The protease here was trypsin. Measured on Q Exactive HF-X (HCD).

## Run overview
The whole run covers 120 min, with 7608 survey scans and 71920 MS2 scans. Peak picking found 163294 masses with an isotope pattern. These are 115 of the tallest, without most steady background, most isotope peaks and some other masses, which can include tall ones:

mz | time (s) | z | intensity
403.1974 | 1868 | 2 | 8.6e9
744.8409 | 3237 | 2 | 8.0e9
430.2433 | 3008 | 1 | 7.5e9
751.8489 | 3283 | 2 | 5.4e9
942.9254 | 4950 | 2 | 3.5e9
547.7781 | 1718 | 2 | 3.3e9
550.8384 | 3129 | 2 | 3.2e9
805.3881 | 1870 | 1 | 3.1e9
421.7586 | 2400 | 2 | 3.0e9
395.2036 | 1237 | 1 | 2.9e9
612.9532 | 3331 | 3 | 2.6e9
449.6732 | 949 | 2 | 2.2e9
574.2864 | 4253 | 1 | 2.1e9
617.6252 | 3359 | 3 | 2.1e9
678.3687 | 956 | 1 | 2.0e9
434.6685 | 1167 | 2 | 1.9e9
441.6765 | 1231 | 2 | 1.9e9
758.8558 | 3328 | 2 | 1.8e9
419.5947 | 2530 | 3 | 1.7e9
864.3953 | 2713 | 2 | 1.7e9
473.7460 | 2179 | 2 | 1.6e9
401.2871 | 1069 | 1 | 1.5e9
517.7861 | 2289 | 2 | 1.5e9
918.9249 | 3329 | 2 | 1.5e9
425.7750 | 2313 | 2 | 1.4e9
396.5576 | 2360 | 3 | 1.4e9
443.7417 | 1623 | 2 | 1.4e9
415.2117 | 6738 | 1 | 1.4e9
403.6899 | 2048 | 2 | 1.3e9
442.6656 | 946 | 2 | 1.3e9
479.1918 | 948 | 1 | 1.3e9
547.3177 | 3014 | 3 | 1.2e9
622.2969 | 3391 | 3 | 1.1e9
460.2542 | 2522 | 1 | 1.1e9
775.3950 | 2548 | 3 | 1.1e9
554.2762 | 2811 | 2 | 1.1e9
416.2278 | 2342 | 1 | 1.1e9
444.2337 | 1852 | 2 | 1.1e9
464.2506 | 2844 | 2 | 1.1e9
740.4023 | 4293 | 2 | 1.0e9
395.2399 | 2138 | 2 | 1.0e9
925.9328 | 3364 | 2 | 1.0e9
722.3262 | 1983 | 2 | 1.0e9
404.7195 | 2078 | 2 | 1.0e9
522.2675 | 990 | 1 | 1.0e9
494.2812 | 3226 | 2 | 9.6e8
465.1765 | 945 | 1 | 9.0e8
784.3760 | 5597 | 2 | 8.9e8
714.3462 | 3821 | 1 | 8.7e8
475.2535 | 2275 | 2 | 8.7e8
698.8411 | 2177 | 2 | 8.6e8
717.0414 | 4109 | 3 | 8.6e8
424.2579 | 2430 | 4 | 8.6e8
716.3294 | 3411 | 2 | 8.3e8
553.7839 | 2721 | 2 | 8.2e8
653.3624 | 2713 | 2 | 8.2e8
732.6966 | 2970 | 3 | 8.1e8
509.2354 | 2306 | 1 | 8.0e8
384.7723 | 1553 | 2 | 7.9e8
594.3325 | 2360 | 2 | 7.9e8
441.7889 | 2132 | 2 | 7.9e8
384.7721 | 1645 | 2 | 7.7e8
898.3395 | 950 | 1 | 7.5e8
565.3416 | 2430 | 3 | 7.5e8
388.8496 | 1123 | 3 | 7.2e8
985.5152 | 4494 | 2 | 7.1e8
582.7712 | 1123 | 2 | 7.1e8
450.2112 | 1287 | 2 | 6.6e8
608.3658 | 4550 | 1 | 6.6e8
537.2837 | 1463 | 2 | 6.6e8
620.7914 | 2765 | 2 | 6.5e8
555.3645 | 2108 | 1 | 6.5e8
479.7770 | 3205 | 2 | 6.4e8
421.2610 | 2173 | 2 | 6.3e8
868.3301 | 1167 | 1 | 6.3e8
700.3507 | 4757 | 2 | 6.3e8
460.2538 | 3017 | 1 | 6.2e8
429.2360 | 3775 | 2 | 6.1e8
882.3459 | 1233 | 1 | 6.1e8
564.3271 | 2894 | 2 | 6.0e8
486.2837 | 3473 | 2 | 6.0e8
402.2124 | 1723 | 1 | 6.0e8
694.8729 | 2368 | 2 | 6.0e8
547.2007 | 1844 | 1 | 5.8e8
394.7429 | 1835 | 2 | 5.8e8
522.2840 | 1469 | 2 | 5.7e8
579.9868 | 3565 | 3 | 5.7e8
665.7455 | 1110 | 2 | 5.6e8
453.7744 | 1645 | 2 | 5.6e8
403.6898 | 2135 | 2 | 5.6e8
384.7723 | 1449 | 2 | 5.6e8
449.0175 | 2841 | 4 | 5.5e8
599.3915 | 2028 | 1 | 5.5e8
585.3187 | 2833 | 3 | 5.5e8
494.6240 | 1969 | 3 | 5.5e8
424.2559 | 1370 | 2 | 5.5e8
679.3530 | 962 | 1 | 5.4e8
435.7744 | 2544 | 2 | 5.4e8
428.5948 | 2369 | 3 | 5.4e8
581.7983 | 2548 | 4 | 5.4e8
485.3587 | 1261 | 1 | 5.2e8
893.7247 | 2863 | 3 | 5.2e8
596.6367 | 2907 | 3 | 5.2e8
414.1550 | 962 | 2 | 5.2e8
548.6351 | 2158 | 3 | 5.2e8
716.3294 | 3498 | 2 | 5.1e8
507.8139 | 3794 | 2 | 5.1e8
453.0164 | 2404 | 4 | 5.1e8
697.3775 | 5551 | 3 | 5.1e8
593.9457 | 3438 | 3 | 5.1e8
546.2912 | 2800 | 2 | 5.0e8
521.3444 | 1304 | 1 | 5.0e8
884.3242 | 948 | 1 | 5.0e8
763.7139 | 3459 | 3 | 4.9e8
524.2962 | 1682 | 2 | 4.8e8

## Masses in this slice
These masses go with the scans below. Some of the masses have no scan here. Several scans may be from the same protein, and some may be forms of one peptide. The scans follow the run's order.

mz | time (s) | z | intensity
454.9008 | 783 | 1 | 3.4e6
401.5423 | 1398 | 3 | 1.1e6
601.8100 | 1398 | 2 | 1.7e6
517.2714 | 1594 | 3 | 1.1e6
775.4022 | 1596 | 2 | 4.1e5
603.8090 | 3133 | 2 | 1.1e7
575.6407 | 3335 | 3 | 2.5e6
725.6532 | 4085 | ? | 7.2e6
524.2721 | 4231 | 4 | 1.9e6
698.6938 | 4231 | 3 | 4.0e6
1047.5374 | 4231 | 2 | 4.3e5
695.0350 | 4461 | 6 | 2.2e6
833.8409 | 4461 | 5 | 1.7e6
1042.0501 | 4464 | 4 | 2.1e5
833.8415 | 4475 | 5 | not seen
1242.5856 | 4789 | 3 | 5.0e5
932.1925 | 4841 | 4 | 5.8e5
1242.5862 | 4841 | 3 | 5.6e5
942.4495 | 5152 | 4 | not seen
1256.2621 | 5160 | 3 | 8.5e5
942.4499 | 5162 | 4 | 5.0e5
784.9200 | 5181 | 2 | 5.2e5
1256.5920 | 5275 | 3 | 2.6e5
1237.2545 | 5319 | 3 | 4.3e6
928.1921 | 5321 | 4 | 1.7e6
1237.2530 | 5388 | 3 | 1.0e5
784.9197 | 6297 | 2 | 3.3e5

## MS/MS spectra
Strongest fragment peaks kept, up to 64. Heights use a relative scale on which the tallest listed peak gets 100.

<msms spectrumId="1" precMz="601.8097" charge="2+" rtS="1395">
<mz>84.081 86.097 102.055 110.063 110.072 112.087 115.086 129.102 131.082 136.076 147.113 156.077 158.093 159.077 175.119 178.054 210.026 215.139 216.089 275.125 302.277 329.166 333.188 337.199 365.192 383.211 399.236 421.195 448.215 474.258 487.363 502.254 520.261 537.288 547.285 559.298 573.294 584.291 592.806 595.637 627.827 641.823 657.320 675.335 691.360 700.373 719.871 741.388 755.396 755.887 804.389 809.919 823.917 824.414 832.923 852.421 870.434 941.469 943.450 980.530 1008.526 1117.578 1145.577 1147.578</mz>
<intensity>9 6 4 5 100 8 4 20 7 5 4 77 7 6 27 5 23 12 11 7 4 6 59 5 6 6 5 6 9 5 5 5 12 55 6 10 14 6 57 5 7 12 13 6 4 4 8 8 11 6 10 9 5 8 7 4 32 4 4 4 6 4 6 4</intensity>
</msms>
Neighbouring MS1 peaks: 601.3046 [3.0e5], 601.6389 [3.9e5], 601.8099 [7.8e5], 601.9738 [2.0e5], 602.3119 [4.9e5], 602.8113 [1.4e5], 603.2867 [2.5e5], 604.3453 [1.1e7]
Assignment: ELREQVDASR (prob. 0.99)
Peak labels:
ion	m/z
y(1)	175.119
y(3)	333.188
y(4)	448.215
y(5)	547.285
y(6)	675.335
y(7)	804.389
y(9) 2+	537.288
b(3)	399.236
b(6)	755.396
b(7)	870.434
b(8)	941.469
y(1)-NH3	158.093
y(6)-H2O 2+	329.166
y(8)-NH3	943.450
b(7)-H2O	852.421
a(1)	102.055
a(2)	215.139
p-H2O 2+	592.806
internal AS-CO	131.082
internal AS	159.077
immonium L/I	86.097
immonium R-NH3	112.087
Probable co-eluting peptide: KIRDFYNAHHVGAHH (3+, m/z 601.30): y(1) 156.077, y(4) 421.195, y(5) 520.261, y(6) 657.320, b(8) 1008.526, b(9) 1145.577

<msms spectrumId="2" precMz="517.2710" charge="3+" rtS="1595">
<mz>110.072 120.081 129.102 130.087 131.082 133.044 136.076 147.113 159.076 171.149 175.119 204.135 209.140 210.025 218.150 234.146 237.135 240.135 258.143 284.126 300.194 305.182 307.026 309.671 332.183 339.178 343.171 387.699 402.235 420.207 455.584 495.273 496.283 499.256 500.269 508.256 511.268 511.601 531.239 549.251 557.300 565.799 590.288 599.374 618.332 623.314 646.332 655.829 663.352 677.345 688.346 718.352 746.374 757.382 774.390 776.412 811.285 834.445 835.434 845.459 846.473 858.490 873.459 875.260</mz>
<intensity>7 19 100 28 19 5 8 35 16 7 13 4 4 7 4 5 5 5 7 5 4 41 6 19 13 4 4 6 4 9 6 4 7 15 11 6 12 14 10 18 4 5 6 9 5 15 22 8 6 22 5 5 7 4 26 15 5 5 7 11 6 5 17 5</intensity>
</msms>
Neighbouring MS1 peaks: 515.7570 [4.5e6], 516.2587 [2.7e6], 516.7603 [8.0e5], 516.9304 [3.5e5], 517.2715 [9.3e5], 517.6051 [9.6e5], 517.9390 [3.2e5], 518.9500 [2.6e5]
Assignment: ADRVGFQVKEDGTK (prob. 0.99)
Peak labels:
ion	m/z
y(1)	147.113
y(3)	305.182
y(4)	420.207
y(5)	549.251
y(6)	677.345
y(6) 2+	339.178
y(7)	776.412
b(3)	343.171
b(5)	499.256
b(6)	646.332
b(7)	774.390
b(7) 2+	387.699
b(8)	873.459
b(10) 2+	565.799
b(11) 2+	623.314
y(1)-H2O	129.102
y(1)-NH3	130.087
y(5)-H2O	531.239
a(2)	159.076
a(6)	618.332
a(8)	845.459
p-H2O 3+	511.268
p-NH3 3+	511.601
internal KE-H2O	240.135
internal KE	258.143
immonium F	120.081

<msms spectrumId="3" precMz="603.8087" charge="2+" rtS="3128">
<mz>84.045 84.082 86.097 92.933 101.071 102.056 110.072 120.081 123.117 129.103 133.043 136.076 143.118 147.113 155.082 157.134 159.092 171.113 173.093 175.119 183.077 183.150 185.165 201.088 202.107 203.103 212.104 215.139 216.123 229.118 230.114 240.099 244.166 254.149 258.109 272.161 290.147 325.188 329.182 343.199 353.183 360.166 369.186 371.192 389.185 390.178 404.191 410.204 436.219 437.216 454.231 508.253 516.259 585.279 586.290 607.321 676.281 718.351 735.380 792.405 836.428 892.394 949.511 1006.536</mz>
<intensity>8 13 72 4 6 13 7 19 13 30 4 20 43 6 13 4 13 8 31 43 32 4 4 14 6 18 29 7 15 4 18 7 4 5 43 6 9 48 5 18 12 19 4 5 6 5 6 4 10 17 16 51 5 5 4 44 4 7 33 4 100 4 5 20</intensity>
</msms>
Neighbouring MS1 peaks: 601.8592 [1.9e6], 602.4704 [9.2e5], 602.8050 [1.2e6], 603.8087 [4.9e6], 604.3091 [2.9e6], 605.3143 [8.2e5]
Assignment: EAGITQVAFDR (prob. 0.99)
Peak labels:
ion	m/z
y(1)	175.119
y(2)	290.147
y(3)	437.216
y(4)	508.253
y(5)	607.321
y(6)	735.380
y(7)	836.428
y(8)	949.511
y(9)	1006.536
b(2)	201.088
b(3)	258.109
b(4)	371.192
y(6)-NH3	718.351
y(7)-NH3 2+	410.204
b(2)-H2O	183.077
b(3)-H2O	240.099
b(4)-H2O	353.183
b(5)-H2O	454.231
a(1)	102.056
a(2)	173.093
a(3)	230.114
a(4)	343.199
internal GI-CO	143.118
internal GI	171.113
internal IT	215.139
internal GIT-H2O	254.149
internal GIT	272.161
internal TQV	329.182
immonium E-H2O	84.045
immonium L/I	86.097
immonium Q	101.071
immonium F	120.081

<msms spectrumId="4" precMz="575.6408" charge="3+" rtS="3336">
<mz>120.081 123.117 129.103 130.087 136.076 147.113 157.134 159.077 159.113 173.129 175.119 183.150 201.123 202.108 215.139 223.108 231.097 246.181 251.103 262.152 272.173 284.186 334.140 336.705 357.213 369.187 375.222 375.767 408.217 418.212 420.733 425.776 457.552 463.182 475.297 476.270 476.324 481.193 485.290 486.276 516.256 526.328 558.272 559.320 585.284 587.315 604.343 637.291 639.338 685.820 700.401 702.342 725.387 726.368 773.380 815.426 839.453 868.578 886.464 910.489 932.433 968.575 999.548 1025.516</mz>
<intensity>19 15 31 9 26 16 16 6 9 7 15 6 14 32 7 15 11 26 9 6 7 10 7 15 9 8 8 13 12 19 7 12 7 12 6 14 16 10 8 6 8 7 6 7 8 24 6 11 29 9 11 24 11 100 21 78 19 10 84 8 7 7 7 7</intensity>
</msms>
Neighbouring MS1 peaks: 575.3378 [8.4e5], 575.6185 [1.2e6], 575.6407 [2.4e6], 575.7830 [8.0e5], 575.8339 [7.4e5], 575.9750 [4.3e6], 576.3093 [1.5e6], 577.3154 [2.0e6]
Assignment: KVMDILADINRHDGK (prob. 0.45); else anything else (prob. 0.55)
Peak labels:
ion	m/z
y(1)	147.113
y(6)	726.368
y(7)	839.453
y(9)	1025.516
b(5)	587.315
b(6)	700.401
b(8)	886.464
b(9)	999.548
y(1)-H2O	129.103
y(1)-NH3	130.087

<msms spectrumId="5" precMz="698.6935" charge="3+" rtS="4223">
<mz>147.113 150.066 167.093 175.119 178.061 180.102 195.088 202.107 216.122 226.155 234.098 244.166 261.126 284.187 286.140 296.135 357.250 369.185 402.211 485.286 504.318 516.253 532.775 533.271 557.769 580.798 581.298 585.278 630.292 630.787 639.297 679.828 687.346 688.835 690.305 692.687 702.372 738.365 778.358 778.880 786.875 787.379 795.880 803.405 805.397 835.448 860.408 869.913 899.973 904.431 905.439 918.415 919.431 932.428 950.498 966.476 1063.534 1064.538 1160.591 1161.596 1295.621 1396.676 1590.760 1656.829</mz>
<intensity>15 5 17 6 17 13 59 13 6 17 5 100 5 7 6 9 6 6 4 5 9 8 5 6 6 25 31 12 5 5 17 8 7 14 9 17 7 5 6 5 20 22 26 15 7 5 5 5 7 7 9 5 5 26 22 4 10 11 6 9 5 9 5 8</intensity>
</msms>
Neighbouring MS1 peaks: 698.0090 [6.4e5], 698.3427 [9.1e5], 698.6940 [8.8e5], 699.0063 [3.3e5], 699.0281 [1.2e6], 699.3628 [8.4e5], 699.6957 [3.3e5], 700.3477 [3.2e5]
Assignment: GHTELYRGAEYVVDFLPK (prob. 0.99)
Peak labels:
ion	m/z
y(1)	147.113
y(2)	244.166
y(3)	357.250
y(4)	504.318
y(14) 2+	835.448
y(15) 2+	899.973
y(16) 2+	950.498
b(2)	195.088
b(3)	296.135
b(10) 2+	557.769
b(11) 2+	639.297
b(12) 2+	688.835
b(13) 2+	738.365
b(14)	1590.760
b(14) 2+	795.880
y(2)-H2O	226.155
b(11)-H2O 2+	630.292
b(11)-NH3 2+	630.787
b(12)-H2O 2+	679.828
b(14)-H2O 2+	786.875
b(15)-H2O 2+	860.408
a(2)	167.093
p-H2O 3+	692.687
b(14)-H2O 2+ isotope	787.379

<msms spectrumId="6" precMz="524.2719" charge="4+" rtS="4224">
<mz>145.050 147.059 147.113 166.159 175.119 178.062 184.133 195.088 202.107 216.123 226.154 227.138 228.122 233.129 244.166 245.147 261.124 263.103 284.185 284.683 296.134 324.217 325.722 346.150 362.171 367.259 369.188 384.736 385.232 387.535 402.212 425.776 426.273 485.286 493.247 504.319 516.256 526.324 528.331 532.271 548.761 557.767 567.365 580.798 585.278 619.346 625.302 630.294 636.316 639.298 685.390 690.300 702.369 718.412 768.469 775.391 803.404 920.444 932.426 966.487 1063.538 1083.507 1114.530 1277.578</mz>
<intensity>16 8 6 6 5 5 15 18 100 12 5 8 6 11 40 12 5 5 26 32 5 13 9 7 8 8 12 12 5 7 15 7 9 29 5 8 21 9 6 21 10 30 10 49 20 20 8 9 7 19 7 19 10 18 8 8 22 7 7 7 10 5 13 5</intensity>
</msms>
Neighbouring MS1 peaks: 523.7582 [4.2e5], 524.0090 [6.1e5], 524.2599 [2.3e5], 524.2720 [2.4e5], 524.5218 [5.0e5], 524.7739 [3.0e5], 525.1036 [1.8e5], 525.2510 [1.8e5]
The same neutral mass as scan 5, at another charge and at about the same time. The peaks in common include scan 5's b(2), b(3), b(10) 2+, b(11) 2+, y(1), y(2) and y(4).
Assignment: GHTELYRGAEYVVDFLPK (prob. 0.99)
Peak labels:
ion	m/z
y(1)	147.113
y(2)	244.166
y(4)	504.319
y(5)	619.346
y(6)	718.412
b(2)	195.088
b(3)	296.134
b(9) 2+	493.247
b(10)	1114.530
b(10) 2+	557.767
b(11)	1277.578
b(11) 2+	639.298
y(2)-H2O	226.154
y(2)-NH3	227.138
b(10)-H2O 2+	548.761
b(11)-H2O 2+	630.294
internal VDF	362.171

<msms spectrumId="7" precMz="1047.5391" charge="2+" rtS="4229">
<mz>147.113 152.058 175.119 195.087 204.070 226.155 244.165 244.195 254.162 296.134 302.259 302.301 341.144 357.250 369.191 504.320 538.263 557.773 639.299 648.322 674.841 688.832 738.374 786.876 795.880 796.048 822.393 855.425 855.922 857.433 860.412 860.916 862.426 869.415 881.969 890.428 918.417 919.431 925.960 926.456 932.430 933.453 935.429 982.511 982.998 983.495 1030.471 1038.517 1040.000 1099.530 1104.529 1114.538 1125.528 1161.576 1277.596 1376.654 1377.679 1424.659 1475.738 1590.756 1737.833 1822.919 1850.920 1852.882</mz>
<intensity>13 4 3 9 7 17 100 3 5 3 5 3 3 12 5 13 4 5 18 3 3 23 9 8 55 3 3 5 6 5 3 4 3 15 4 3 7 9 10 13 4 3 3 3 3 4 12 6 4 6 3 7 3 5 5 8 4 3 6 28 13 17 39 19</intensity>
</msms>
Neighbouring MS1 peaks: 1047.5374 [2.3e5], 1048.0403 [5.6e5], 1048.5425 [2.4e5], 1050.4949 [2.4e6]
Same neutral mass as scan 5, at another charge and at about the same time. Shared peaks include scan 5's b(12) 2+, b(13) 2+, b(14), b(14) 2+, y(1), y(2), y(3) and y(4).
Assignment: GHTELYRGAEYVVDFLPK (prob. 0.98)
Peak labels:
ion	m/z
y(1)	147.113
y(2)	244.165
y(3)	357.250
y(4)	504.320
b(2)	195.087
b(3)	296.134
b(5)	538.263
b(7)	857.433
b(10)	1114.538
b(10) 2+	557.773
b(11)	1277.596
b(11) 2+	639.299
b(12)	1376.654
b(12) 2+	688.832
b(13)	1475.738
b(13) 2+	738.374
b(14)	1590.756
b(14) 2+	795.880
b(15)	1737.833
b(15) 2+	869.415
b(16)	1850.920
b(16) 2+	925.960
y(2)-H2O	226.155
b(14)-H2O 2+	786.876
b(15)-H2O 2+	860.412
b(15)-NH3 2+	860.916
a(16)	1822.919
p-H2O 2+	1038.517
b(16) 2+ isotope	926.456

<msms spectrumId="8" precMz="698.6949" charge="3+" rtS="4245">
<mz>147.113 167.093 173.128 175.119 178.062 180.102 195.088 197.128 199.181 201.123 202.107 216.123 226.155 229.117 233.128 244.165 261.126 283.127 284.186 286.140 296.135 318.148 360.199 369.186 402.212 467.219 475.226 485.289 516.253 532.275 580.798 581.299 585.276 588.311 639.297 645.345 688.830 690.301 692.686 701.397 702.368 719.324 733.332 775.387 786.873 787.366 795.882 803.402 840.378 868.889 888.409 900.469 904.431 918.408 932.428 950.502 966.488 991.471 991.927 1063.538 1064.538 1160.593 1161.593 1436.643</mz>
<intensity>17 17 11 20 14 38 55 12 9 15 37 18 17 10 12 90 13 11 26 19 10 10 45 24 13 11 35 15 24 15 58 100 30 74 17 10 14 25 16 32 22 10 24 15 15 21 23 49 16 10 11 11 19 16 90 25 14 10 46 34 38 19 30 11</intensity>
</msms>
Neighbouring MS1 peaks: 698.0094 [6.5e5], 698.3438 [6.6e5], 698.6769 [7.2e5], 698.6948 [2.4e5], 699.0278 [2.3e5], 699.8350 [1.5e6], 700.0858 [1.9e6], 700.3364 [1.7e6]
The same neutral mass as scan 7, at another charge and at about the same time. The peaks in common include that scan's b(2), b(3), b(11) 2+, b(12) 2+, b(14) 2+, y(1) and y(2).
Assignment: GHTELYRGAEYVVDFLPK (prob. 0.90)
Peak labels:
ion	m/z
y(1)	147.113
y(2)	244.165
y(16) 2+	950.502
b(2)	195.088
b(3)	296.135
b(11) 2+	639.297
b(12) 2+	688.830
b(14) 2+	795.882
y(2)-H2O	226.155
b(14)-H2O 2+	786.873
b(14)-NH3 2+	787.366
a(2)	167.093
p-H2O 3+	692.686

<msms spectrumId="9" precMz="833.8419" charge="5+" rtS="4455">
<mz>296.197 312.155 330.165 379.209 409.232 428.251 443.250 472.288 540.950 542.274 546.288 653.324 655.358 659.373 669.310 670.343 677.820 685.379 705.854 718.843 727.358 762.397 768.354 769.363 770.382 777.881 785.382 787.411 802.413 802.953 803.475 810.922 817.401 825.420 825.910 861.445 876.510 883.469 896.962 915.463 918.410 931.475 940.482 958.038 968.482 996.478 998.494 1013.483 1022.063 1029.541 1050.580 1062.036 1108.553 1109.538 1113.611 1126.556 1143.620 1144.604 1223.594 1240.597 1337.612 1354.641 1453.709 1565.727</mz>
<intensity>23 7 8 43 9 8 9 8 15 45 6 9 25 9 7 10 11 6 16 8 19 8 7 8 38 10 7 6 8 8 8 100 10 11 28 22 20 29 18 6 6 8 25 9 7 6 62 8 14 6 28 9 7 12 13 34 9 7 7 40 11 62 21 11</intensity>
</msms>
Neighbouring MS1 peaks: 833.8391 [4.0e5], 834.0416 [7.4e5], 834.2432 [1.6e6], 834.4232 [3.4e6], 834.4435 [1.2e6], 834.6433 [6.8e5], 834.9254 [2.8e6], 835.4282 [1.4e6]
Assignment: DTLLLELKRTPPAGVFYQGWSATPIANGSLGHDIHHPR (prob. 0.90)
Peak labels:
ion	m/z
y(3)	409.232
y(4)	546.288
y(5)	659.373
y(8)	968.482
y(13) 2+	705.854
y(14) 2+	762.397
y(15) 2+	810.922
y(15) 3+	540.950
y(16) 2+	861.445
y(17) 2+	896.962
y(18) 2+	940.482
y(20) 2+	1062.036
b(3)	330.165
b(4)	443.250
b(6)	685.379
b(16) 2+	876.510
b(17) 2+	958.038
b(18) 2+	1022.063
b(19) 2+	1050.580
b(20) 2+	1143.620
y(15)-NH3 2+	802.413
y(18)-H2O 2+	931.475
b(3)-H2O	312.155

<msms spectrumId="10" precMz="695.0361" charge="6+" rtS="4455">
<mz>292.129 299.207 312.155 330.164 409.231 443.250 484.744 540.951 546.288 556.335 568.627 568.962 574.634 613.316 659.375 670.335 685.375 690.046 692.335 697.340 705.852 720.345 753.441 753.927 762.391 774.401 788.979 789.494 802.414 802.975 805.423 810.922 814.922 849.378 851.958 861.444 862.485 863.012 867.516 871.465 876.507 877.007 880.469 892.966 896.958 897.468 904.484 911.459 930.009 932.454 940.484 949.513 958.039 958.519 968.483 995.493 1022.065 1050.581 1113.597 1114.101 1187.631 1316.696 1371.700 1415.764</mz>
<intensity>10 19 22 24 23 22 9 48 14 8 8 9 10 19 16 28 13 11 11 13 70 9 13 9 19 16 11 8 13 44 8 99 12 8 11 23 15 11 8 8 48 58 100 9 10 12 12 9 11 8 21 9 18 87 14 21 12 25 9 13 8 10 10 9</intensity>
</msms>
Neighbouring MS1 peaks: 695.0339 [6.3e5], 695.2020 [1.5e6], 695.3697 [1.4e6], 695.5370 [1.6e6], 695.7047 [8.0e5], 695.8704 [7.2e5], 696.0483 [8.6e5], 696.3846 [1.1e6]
The same neutral mass as scan 9, in a different charge state and at about the same time. Recurring here: that scan's y(8), y(13) 2+, y(14) 2+, y(15) 2+, y(15) 3+, y(16) 2+, y(17) 2+ and y(18) 2+.
Assignment: DTLLLELKRTPPAGVFYQGWSATPIANGSLGHDIHHPR (prob. 0.99)
Peak labels:
ion	m/z
y(3)	409.231
y(4)	546.288
y(5)	659.375
y(6)	774.401
y(7)	911.459
y(8)	968.483
y(8) 2+	484.744
y(11) 2+	613.316
y(12) 2+	670.335
y(13) 2+	705.852
y(14) 2+	762.391
y(15) 2+	810.922
y(15) 3+	540.951
y(16) 2+	861.444
y(16) 3+	574.634
y(17) 2+	896.958
y(18) 2+	940.484
b(3)	330.164
b(4)	443.250
b(5)	556.335
b(6)	685.375
b(14) 2+	753.441
b(15) 2+	802.975
b(16) 2+	876.507
b(17) 2+	958.039
b(18) 2+	1022.065
b(19) 2+	1050.581
y(13)-NH3 2+	697.340
y(15)-NH3 2+	802.414
b(3)-H2O	312.155
internal YQ	292.129
b(16) 2+ isotope	877.007
y(17) 2+ isotope	897.468

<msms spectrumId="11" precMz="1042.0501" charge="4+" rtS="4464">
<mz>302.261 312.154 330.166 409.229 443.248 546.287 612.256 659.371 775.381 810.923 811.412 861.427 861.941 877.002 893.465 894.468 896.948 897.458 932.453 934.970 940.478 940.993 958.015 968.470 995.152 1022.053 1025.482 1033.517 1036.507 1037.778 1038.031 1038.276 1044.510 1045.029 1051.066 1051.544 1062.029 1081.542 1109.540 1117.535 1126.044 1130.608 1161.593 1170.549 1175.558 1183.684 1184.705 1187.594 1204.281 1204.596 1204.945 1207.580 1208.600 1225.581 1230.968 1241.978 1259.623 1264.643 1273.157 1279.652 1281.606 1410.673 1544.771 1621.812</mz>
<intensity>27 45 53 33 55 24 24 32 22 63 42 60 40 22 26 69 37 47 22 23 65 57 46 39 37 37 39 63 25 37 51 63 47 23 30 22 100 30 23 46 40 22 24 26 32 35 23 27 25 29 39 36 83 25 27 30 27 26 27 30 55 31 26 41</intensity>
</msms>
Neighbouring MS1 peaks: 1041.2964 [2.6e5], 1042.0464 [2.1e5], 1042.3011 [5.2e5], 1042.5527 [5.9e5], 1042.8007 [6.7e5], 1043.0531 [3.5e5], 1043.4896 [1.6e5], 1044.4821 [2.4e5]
The same neutral mass as scan 10, in a different charge state and at about the same time. The peaks in common include scan 10's y(3), y(4), y(5), y(8), y(15) 2+, y(16) 2+, y(17) 2+ and y(18) 2+.
Assignment: DTLLLELKRTPPAGVFYQGWSATPIANGSLGHDIHHPR (prob. 0.90)
Peak labels:
ion	m/z
y(3)	409.229
y(4)	546.287
y(5)	659.371
y(8)	968.470
y(9)	1081.542
y(13)	1410.673
y(15) 2+	810.923
y(16) 2+	861.427
y(17) 2+	896.948
y(18) 2+	940.478
y(19) 2+	1033.517
y(20) 2+	1062.029
y(21) 2+	1126.044
y(22) 2+	1207.580
b(3)	330.166
b(4)	443.248
b(10)	1183.684
b(17) 2+	958.015
b(18) 2+	1022.053
b(23) 2+	1273.157
y(7)-H2O	893.465
y(11)-NH3	1208.600
y(21)-NH3 2+	1117.535
b(3)-H2O	312.154
b(23)-NH3 2+	1264.643
p-NH3 4+	1037.778
y(17) 2+ isotope	897.458
p-NH3 4+ isotope	1038.031
p-NH3 4+ 2nd isotope	1038.276

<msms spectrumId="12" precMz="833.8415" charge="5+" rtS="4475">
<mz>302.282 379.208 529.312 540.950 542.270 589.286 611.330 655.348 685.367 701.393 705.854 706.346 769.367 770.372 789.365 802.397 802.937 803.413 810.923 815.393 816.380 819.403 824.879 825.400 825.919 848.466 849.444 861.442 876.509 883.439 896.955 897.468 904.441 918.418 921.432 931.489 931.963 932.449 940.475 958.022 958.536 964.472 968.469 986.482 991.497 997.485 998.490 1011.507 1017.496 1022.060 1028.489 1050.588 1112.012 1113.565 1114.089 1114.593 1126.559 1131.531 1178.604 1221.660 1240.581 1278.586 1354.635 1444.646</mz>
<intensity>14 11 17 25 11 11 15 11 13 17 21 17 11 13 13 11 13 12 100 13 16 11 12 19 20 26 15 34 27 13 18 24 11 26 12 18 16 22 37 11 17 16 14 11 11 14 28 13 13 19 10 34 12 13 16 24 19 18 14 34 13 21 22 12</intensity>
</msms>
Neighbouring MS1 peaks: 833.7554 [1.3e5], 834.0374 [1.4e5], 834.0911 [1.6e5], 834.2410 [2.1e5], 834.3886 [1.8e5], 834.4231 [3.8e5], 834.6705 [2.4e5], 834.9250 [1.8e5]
Same neutral mass as scan 11, in a different charge state and at about the same time. Shared peaks include scan 11's b(17) 2+, b(18) 2+, y(8), y(15) 2+, y(16) 2+, y(17) 2+ and y(18) 2+.
Assignment: DTLLLELKRTPPAGVFYQGWSATPIANGSLGHDIHHPR (prob. 0.90)
Peak labels:
ion	m/z
y(8)	968.469
y(13) 2+	705.854
y(15) 2+	810.923
y(15) 3+	540.950
y(16) 2+	861.442
y(17) 2+	896.955
y(18) 2+	940.475
b(6)	685.367
b(16) 2+	876.509
b(17) 2+	958.022
b(18) 2+	1022.060
b(19) 2+	1050.588
y(15)-NH3 2+	802.397
y(18)-H2O 2+	931.489
y(18)-NH3 2+	931.963
b(21)-NH3 2+	1178.604

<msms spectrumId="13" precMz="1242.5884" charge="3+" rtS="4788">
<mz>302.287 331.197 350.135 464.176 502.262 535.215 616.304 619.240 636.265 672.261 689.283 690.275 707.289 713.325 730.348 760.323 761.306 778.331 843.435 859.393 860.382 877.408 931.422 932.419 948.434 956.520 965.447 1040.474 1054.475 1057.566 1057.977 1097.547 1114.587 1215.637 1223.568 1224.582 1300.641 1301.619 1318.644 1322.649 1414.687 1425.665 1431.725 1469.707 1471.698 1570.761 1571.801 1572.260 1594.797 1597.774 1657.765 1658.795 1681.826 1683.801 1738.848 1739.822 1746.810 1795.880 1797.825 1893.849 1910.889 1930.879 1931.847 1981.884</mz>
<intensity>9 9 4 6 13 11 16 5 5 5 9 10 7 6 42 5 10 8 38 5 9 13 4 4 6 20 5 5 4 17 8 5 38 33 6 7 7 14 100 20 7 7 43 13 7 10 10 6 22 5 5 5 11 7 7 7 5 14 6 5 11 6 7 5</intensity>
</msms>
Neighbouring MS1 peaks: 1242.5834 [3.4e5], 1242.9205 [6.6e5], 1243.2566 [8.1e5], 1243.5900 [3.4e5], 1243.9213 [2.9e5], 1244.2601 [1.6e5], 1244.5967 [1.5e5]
Assignment: AYDNATAAVAKM(ox)VFTSSADGGSYICTGTLLNNGNSPK (prob. 0.99)
Peak labels:
ion	m/z
y(3)	331.197
y(5)	502.262
y(6)	616.304
y(7)	730.348
y(8)	843.435
y(9)	956.520
y(10)	1057.566
y(11)	1114.587
y(12)	1215.637
y(13)	1318.644
y(14)	1431.725
y(15)	1594.797
y(16)	1681.826
y(17)	1738.848
y(18)	1795.880
y(19)	1910.889
b(3)	350.135
b(4)	464.176
b(5)	535.215
b(6)	636.265
b(7)	707.289
b(8)	778.331
b(9)	877.408
b(10)	948.434
b(12)	1223.568
b(13)	1322.649
b(14)	1469.707
b(15)	1570.761
b(19)	1930.879
y(7)-NH3	713.325
y(11)-NH3	1097.547
y(13)-H2O	1300.641
y(13)-NH3	1301.619
y(14)-NH3	1414.687
y(19)-NH3	1893.849
b(6)-NH3	619.240
b(7)-H2O	689.283
b(7)-NH3	690.275
b(8)-H2O	760.323
b(8)-NH3	761.306
b(9)-H2O	859.393
b(9)-NH3	860.382
b(10)-NH3	931.422
b(18)-H2O	1797.825
b(22)-NH3 2+	1057.977
b(10)-NH3 isotope	932.419
b(12) isotope	1224.582

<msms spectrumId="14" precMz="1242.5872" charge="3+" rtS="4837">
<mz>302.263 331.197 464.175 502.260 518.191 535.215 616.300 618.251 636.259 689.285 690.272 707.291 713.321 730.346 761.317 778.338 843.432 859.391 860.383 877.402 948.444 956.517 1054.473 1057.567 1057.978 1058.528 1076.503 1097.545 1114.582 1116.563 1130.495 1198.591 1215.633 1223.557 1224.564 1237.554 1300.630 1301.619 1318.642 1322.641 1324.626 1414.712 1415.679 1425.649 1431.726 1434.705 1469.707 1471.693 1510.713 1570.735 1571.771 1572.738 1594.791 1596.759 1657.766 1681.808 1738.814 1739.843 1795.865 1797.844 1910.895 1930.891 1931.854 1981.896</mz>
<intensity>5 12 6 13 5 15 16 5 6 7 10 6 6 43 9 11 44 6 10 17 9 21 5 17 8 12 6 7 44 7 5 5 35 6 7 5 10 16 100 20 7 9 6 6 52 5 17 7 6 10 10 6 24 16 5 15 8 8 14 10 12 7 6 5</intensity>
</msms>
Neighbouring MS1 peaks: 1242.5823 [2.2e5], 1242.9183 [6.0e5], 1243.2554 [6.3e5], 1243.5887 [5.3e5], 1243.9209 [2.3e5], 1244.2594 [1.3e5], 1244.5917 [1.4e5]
The same precursor as scan 13. Recurring here: that scan's y(12), y(13), y(14), y(15), y(16), y(17), y(18) and y(19).
Assignment: AYDNATAAVAKM(ox)VFTSSADGGSYICTGTLLNNGNSPK (prob. 0.99)
Peak labels:
ion	m/z
y(3)	331.197
y(5)	502.260
y(6)	616.300
y(7)	730.346
y(8)	843.432
y(9)	956.517
y(10)	1057.567
y(11)	1114.582
y(12)	1215.633
y(13)	1318.642
y(14)	1431.726
y(15)	1594.791
y(16)	1681.808
y(17)	1738.814
y(18)	1795.865
y(19)	1910.895
y(20)	1981.896
b(4)	464.175
b(5)	535.215
b(6)	636.259
b(7)	707.291
b(8)	778.338
b(9)	877.402
b(10)	948.444
b(12)	1223.557
b(13)	1322.641
b(14)	1469.707
b(15)	1570.735
b(16)	1657.766
b(19)	1930.891
y(7)-NH3	713.321
y(11)-NH3	1097.545
y(12)-NH3	1198.591
y(13)-H2O	1300.630
y(13)-NH3	1301.619
y(14)-NH3	1414.712
b(5)-NH3	518.191
b(6)-H2O	618.251
b(7)-H2O	689.285
b(7)-NH3	690.272
b(8)-NH3	761.317
b(9)-H2O	859.391
b(9)-NH3	860.383
b(11)-H2O	1058.528
b(18)-H2O	1797.844
b(22)-NH3 2+	1057.978
b(12) isotope	1224.564

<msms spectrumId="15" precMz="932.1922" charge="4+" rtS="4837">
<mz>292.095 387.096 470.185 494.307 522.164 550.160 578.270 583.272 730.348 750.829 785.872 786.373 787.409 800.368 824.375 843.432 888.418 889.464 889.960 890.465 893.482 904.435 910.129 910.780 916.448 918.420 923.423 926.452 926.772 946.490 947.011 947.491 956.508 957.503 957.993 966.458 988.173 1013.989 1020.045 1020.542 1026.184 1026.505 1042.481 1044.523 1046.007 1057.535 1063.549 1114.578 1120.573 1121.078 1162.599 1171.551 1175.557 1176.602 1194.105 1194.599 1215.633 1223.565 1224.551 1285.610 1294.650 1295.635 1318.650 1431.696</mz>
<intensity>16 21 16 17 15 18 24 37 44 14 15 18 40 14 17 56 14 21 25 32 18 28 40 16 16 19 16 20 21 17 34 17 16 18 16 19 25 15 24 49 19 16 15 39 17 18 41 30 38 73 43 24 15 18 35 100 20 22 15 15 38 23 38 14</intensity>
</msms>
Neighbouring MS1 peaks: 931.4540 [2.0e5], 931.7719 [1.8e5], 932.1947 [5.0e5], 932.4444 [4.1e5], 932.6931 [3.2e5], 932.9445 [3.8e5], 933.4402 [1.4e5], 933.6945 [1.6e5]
Same neutral mass as scan 14, at another charge and at about the same time. Recurring here: scan 14's b(12), y(7), y(8), y(9), y(11), y(12) and y(13).
Assignment: AYDNATAAVAKM(ox)VFTSSADGGSYICTGTLLNNGNSPK (prob. 0.90)
Peak labels:
ion	m/z
y(7)	730.348
y(8)	843.432
y(9)	956.508
y(11)	1114.578
y(12)	1215.633
y(13)	1318.650
y(27) 3+	926.772
b(12)	1223.565
b(15) 2+	785.872
b(15) 2+ isotope	786.373
y(9) isotope	957.503

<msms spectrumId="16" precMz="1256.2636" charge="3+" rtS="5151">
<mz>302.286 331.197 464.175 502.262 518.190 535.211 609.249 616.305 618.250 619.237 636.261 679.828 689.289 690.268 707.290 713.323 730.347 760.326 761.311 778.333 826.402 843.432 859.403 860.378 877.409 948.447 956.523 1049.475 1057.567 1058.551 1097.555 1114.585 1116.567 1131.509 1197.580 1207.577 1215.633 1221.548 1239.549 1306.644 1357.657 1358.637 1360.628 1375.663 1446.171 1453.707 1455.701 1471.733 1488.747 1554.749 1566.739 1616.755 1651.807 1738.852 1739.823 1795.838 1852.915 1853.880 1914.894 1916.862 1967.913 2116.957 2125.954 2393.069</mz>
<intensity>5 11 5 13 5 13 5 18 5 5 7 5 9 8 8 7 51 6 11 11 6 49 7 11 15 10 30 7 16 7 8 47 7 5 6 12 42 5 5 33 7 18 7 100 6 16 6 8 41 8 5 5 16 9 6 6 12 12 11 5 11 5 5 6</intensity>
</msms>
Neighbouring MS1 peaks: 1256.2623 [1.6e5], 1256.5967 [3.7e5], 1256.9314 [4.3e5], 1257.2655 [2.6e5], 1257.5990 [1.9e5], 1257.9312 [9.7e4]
Compared with scan 13, this peptide measures about 41.03 Da heavier. Recurring here: that scan's y(5), y(6), y(7), y(8), y(9), y(10), y(11) and y(12).
Assignment: AYDNATAAVAKMVFTSSADGGSYIC(cam)TGTLLNNGNSPK (prob. 0.99)
Peak labels:
ion	m/z
y(3)	331.197
y(5)	502.262
y(6)	616.305
y(7)	730.347
y(8)	843.432
y(9)	956.523
y(10)	1057.567
y(11)	1114.585
y(12)	1215.633
y(13)	1375.663
y(14)	1488.747
y(15)	1651.807
y(15) 2+	826.402
y(16)	1738.852
y(17)	1795.838
y(18)	1852.915
y(19)	1967.913
y(21)	2125.954
y(32) 2+	1616.755
b(4)	464.175
b(5)	535.211
b(6)	636.261
b(7)	707.290
b(8)	778.333
b(9)	877.409
b(10)	948.447
b(12)	1207.577
b(13)	1306.644
b(14)	1453.707
b(15)	1554.749
b(19)	1914.894
y(7)-NH3	713.323
y(11)-NH3	1097.555
y(13)-H2O	1357.657
y(13)-NH3	1358.637
y(13)-NH3 2+	679.828
y(14)-NH3	1471.733
b(5)-NH3	518.190
b(6)-H2O	618.250
b(6)-NH3	619.237
b(7)-H2O	689.289
b(7)-NH3	690.268
b(8)-H2O	760.326
b(8)-NH3	761.311
b(9)-H2O	859.403
b(9)-NH3	860.378
b(22)-H2O 2+	1049.475
b(23)-NH3 2+	1131.509

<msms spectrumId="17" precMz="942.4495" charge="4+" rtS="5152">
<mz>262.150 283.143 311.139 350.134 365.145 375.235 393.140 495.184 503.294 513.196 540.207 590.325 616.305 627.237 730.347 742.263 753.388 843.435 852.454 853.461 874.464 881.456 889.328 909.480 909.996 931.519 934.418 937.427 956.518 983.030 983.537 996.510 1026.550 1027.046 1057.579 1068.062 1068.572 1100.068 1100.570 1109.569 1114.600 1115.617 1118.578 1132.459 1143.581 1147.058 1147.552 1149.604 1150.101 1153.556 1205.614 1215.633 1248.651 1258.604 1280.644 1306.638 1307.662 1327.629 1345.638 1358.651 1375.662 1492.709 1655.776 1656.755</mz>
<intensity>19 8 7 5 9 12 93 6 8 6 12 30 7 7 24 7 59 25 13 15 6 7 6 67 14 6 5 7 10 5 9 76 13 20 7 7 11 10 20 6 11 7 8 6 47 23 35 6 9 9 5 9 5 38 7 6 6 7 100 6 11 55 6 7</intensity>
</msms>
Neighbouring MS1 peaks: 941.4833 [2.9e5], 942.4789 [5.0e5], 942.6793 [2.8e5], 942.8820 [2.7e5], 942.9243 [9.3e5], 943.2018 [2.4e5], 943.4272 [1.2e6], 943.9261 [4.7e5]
Same neutral mass as scan 16, in a different charge state and at about the same time. Recurring here: scan 16's b(13), y(6), y(7), y(8), y(9), y(12) and y(13).
Assignment: AYDNATAAVAKMVFTSSADGGSYIC(cam)TGTLLNNGNSPK (prob. 0.90)
Peak labels:
ion	m/z
y(6)	616.305
y(7)	730.347
y(8)	843.435
y(9)	956.518
y(12)	1215.633
y(13)	1375.662
b(3)	350.134
b(13)	1306.638
y(13)-NH3	1358.651
Probable co-eluting peptide: NDYFSDFSGVYSQISR (2+, m/z 942.92): y(2) 262.150, y(3) 375.235, b(3) 393.140, y(4) 503.294, b(4) 540.207, y(5) 590.325, b(5) 627.237, b(6) 742.263, y(6) 753.388, y(7) 852.454, y(8) 909.480, y(9) 996.510, b(10) 1132.459, y(10) 1143.581, y(11) 1258.604, y(12) 1345.638, y(13) 1492.709, y(14) 1655.776

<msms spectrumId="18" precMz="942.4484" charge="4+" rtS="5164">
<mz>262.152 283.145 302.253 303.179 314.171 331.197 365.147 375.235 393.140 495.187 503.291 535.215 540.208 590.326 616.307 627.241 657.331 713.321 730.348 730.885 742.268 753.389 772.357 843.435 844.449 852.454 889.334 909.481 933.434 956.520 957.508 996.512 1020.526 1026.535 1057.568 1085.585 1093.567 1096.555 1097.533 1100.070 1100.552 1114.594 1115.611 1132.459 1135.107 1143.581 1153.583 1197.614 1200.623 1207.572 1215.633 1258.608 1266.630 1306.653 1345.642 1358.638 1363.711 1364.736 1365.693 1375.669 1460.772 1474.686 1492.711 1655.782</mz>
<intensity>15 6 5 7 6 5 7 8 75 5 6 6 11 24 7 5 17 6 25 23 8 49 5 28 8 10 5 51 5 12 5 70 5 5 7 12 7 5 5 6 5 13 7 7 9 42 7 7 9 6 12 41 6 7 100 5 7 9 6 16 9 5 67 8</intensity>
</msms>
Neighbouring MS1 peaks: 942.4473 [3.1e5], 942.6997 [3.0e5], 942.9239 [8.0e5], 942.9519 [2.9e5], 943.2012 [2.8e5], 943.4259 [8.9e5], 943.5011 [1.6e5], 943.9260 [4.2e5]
Same precursor as scan 17 and at about the same time. The peaks in common include scan 17's b(13), y(6), y(7), y(8), y(9), y(12) and y(13).
Assignment: AYDNATAAVAKMVFTSSADGGSYIC(cam)TGTLLNNGNSPK (prob. 0.90)
Peak labels:
ion	m/z
y(3)	331.197
y(6)	616.307
y(7)	730.348
y(8)	843.435
y(9)	956.520
y(10)	1057.568
y(11)	1114.594
y(12)	1215.633
y(13)	1375.669
b(5)	535.215
b(12)	1207.572
b(13)	1306.653
y(3)-NH3	314.171
y(7)-NH3	713.321
y(12)-H2O	1197.614
y(13)-NH3	1358.638
Probable co-eluting peptide: NDYFSDFSGVYSQISR (2+, m/z 942.92): y(2) 262.152, y(3) 375.235, b(3) 393.140, b(4) 540.208, y(5) 590.326, b(5) 627.241, b(6) 742.268, y(6) 753.389, b(7) 889.334, y(8) 909.481, y(9) 996.512, b(10) 1132.459, y(10) 1143.581, y(11) 1258.608, y(12) 1345.642, y(13) 1492.711, y(14) 1655.782

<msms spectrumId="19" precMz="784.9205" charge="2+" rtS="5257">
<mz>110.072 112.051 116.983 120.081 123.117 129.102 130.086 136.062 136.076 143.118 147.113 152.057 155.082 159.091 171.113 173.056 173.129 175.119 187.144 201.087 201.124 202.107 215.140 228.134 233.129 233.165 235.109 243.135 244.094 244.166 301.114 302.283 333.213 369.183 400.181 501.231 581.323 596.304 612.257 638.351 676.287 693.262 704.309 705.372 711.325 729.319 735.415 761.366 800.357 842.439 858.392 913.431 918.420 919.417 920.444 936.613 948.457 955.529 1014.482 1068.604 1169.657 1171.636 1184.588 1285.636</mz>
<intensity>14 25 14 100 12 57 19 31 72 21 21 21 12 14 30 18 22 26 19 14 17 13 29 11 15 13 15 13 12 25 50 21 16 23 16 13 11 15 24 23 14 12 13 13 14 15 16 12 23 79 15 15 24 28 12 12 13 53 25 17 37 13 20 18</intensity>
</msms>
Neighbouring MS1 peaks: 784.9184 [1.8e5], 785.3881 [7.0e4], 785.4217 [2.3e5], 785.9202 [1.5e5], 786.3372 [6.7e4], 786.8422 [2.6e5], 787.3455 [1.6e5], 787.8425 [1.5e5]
Assignment: GDQVTLIGFGTFSVK (prob. 0.99)
Peak labels:
ion	m/z
y(1)	147.113
y(3)	333.213
y(5)	581.323
y(6)	638.351
y(8)	842.439
y(9)	955.529
y(10)	1068.604
y(11)	1169.657
b(2)	173.056
b(3)	301.114
b(4)	400.181
b(5)	501.231
y(1)-H2O	129.102
y(1)-NH3	130.086
b(6)-H2O	596.304
immonium F	120.081

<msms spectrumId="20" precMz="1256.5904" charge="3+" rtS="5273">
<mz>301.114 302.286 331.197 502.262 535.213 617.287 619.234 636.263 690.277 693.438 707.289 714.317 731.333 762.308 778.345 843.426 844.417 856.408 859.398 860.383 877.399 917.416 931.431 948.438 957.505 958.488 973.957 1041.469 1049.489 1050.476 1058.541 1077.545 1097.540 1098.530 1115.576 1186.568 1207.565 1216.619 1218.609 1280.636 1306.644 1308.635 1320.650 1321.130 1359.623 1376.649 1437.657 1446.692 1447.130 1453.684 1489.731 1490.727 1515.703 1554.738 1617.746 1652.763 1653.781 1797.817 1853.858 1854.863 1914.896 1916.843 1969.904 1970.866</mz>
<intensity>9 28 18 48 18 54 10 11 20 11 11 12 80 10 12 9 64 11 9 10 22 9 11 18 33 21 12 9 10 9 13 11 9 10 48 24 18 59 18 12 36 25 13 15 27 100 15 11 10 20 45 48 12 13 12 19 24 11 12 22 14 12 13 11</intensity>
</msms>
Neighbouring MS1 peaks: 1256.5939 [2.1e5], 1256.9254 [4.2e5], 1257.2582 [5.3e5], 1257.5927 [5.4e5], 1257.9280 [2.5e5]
Compared with scan 16, the neutral mass is about 0.98 Da heavier. The peaks in common include scan 16's b(9), b(10), b(12), b(13), b(15), b(19), y(3) and y(5). Moved by the same mass: that scan's y(6) to 617.287, y(7) to 731.333, y(8) to 844.417, y(9) to 957.505, y(10) to 1058.541.
Assignment: AYDNATAAVAKMVFTSSADGGSYIC(cam)TGTLLNN(deam)GNSPK (prob. 0.98)
Peak labels:
ion	m/z
y(3)	331.197
y(5)	502.262
y(6)	617.287
y(7)	731.333
y(8)	844.417
y(9)	957.505
y(10)	1058.541
y(11)	1115.576
y(12)	1216.619
y(13)	1376.649
y(14)	1489.731
y(15)	1652.763
y(18)	1853.858
b(5)	535.213
b(6)	636.263
b(7)	707.289
b(8)	778.345
b(9)	877.399
b(10)	948.438
b(12)	1207.565
b(13)	1306.644
b(15)	1554.738
b(19)	1914.896
y(7)-NH3	714.317
y(11)-H2O	1097.540
y(11)-NH3	1098.530
y(13)-NH3	1359.623
y(28)-NH3 2+	1437.657
b(6)-NH3	619.234
b(7)-NH3	690.277
b(9)-H2O	859.398
b(9)-NH3	860.383
b(10)-NH3	931.431
b(17)-NH3 2+	856.408
b(22)-H2O 2+	1049.489
b(29)-H2O 2+	1453.684
b(33)-NH3 2+	1653.781
internal DNA	301.114
y(14) isotope	1490.727
y(18) isotope	1854.863

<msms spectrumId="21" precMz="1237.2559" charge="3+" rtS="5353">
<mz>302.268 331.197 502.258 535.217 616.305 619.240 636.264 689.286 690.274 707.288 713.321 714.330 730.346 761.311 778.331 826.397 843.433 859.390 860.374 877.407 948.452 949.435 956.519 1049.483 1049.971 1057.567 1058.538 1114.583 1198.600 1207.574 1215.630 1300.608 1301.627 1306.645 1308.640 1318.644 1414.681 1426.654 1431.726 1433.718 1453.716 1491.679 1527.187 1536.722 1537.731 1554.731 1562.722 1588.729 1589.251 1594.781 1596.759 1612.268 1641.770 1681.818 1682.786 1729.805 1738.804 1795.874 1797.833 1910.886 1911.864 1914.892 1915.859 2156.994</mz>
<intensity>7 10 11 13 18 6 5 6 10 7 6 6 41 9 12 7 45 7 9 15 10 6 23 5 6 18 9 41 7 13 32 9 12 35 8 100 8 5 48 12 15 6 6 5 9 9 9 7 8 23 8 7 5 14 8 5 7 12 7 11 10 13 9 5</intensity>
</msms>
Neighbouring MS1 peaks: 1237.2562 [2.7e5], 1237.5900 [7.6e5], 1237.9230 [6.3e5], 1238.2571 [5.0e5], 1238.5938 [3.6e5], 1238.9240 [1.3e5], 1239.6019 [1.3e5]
Relative to scan 18, this peptide measures about 57.02 Da lighter. Shared peaks include that scan's y(3), y(6), y(7), y(8), y(9), y(10), y(11) and y(12). Shifted by that mass: scan 18's y(13) to 1318.644.
Assignment: AYDNATAAVAKMVFTSSADGGSYICTGTLLNNGNSPK (prob. 0.99)
Peak labels:
ion	m/z
y(3)	331.197
y(5)	502.258
y(6)	616.305
y(7)	730.346
y(8)	843.433
y(9)	956.519
y(10)	1057.567
y(11)	1114.583
y(12)	1215.630
y(13)	1318.644
y(14)	1431.726
y(15)	1594.781
y(16)	1681.818
y(18)	1795.874
y(19)	1910.886
y(31) 2+	1537.731
b(5)	535.217
b(6)	636.264
b(7)	707.288
b(8)	778.331
b(9)	877.407
b(10)	948.452
b(12)	1207.574
b(13)	1306.645
b(14)	1453.716
b(15)	1554.731
b(16)	1641.770
b(19)	1914.892
y(7)-NH3	713.321
y(8)-NH3	826.397
y(12)-NH3	1198.600
y(13)-H2O	1300.608
y(13)-NH3	1301.627
y(14)-NH3	1414.681
y(35)-NH3 2+	1729.805
b(6)-NH3	619.240
b(7)-H2O	689.286
b(7)-NH3	690.274
b(8)-NH3	761.311
b(9)-H2O	859.390
b(9)-NH3	860.374
b(11)-H2O	1058.538
b(15)-H2O	1536.722
b(19)-NH3 2+	949.435
b(22)-H2O 2+	1049.483
b(22)-NH3 2+	1049.971

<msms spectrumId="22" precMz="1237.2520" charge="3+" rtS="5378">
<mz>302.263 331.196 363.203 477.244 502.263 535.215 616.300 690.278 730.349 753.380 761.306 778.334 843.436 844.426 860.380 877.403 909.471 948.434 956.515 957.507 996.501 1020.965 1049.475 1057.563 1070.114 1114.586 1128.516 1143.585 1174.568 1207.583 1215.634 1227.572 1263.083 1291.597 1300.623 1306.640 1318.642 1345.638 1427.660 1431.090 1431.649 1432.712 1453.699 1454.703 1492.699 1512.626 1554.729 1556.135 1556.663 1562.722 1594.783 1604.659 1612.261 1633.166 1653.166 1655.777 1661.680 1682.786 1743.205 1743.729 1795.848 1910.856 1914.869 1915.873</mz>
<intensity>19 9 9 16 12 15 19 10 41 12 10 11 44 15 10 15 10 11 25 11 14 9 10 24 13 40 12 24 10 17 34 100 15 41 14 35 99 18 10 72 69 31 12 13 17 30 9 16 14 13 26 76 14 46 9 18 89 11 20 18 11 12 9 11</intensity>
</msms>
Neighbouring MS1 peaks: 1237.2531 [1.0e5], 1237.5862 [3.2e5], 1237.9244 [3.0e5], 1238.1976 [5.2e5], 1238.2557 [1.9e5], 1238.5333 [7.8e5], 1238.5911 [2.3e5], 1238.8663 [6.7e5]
Same precursor as scan 21 and at about the same time. The peaks in common include that scan's y(9), y(10), y(11), y(12), y(13), y(15), y(18) and y(19).
Assignment: AYDNATAAVAKMVFTSSADGGSYICTGTLLNNGNSPK (prob. 0.99)
Peak labels:
ion	m/z
y(3)	331.196
y(5)	502.263
y(6)	616.300
y(7)	730.349
y(8)	843.436
y(9)	956.515
y(10)	1057.563
y(11)	1114.586
y(12)	1215.634
y(13)	1318.642
y(15)	1594.783
y(18)	1795.848
y(19)	1910.856
b(5)	535.215
b(8)	778.334
b(9)	877.403
b(10)	948.434
b(12)	1207.583
b(13)	1306.640
b(14)	1453.699
b(19)	1914.869
y(13)-H2O	1300.623
b(7)-NH3	690.278
b(8)-NH3	761.306
b(9)-NH3	860.380
b(22)-H2O 2+	1049.475
b(14) isotope	1454.703
b(19) isotope	1915.873

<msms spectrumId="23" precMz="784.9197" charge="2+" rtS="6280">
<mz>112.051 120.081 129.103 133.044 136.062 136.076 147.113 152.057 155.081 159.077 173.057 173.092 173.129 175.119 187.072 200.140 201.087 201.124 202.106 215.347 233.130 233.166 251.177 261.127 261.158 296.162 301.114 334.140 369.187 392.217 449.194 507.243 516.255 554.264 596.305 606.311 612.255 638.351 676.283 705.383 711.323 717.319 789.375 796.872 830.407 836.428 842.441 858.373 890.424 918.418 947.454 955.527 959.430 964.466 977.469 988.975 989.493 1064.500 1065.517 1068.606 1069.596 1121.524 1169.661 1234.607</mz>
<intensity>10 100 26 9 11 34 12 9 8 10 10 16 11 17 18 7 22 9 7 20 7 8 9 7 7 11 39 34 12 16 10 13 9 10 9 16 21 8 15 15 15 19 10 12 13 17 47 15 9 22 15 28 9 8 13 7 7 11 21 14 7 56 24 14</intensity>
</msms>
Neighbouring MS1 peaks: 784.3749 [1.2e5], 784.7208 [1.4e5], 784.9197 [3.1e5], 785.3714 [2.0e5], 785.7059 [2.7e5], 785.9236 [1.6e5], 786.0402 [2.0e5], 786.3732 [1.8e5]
Same precursor as scan 19, but 17 min later. Recurring here: that scan's b(2), b(3), y(1), y(6), y(8), y(9), y(10) and y(11).
Assignment: GDQVTLIGFGTFSVK (prob. 0.99)
Peak labels:
ion	m/z
y(1)	147.113
y(6)	638.351
y(8)	842.441
y(9)	955.527
y(10)	1068.606
y(11)	1169.661
b(2)	173.057
b(3)	301.114
y(1)-H2O	129.103
b(6)-H2O	596.305
immonium F	120.081
Probable co-eluting peptide: DAFLGSFLYEYSR (2+, m/z 784.38): y(1) 175.119, b(2) 187.072, b(3) 334.140, y(5) 717.319, y(6) 830.407, y(7) 977.469, y(8) 1064.500, y(9) 1121.524, y(10) 1234.607

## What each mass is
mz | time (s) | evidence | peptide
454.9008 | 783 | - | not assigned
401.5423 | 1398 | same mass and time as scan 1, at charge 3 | ELREQVDASR
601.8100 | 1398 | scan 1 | ELREQVDASR
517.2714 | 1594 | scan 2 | ADRVGFQVKEDGTK
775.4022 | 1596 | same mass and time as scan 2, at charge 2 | ADRVGFQVKEDGTK
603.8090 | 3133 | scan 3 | EAGITQVAFDR
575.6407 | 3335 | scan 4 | KVMDILADINRHDGK (only a guess)
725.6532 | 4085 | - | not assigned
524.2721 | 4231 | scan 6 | GHTELYRGAEYVVDFLPK
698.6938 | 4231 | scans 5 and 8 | GHTELYRGAEYVVDFLPK
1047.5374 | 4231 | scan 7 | GHTELYRGAEYVVDFLPK
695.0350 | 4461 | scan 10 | DTLLLELKRTPPAGVFYQGWSATPIANGSLGHDIHHPR
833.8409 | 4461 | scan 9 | DTLLLELKRTPPAGVFYQGWSATPIANGSLGHDIHHPR
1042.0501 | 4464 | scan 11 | DTLLLELKRTPPAGVFYQGWSATPIANGSLGHDIHHPR
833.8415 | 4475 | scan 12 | DTLLLELKRTPPAGVFYQGWSATPIANGSLGHDIHHPR
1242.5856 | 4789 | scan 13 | AYDNATAAVAKM(ox)VFTSSADGGSYICTGTLLNNGNSPK
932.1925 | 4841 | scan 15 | AYDNATAAVAKM(ox)VFTSSADGGSYICTGTLLNNGNSPK
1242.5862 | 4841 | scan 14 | AYDNATAAVAKM(ox)VFTSSADGGSYICTGTLLNNGNSPK
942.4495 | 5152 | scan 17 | AYDNATAAVAKMVFTSSADGGSYIC(cam)TGTLLNNGNSPK
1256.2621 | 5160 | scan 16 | AYDNATAAVAKMVFTSSADGGSYIC(cam)TGTLLNNGNSPK
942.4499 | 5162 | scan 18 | AYDNATAAVAKMVFTSSADGGSYIC(cam)TGTLLNNGNSPK
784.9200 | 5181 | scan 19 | GDQVTLIGFGTFSVK
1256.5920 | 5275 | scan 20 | AYDNATAAVAKMVFTSSADGGSYIC(cam)TGTLLNN(deam)GNSPK
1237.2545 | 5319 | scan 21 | AYDNATAAVAKMVFTSSADGGSYICTGTLLNNGNSPK
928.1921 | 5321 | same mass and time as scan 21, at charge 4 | AYDNATAAVAKMVFTSSADGGSYICTGTLLNNGNSPK
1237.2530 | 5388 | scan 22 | AYDNATAAVAKMVFTSSADGGSYICTGTLLNNGNSPK
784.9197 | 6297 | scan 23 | GDQVTLIGFGTFSVK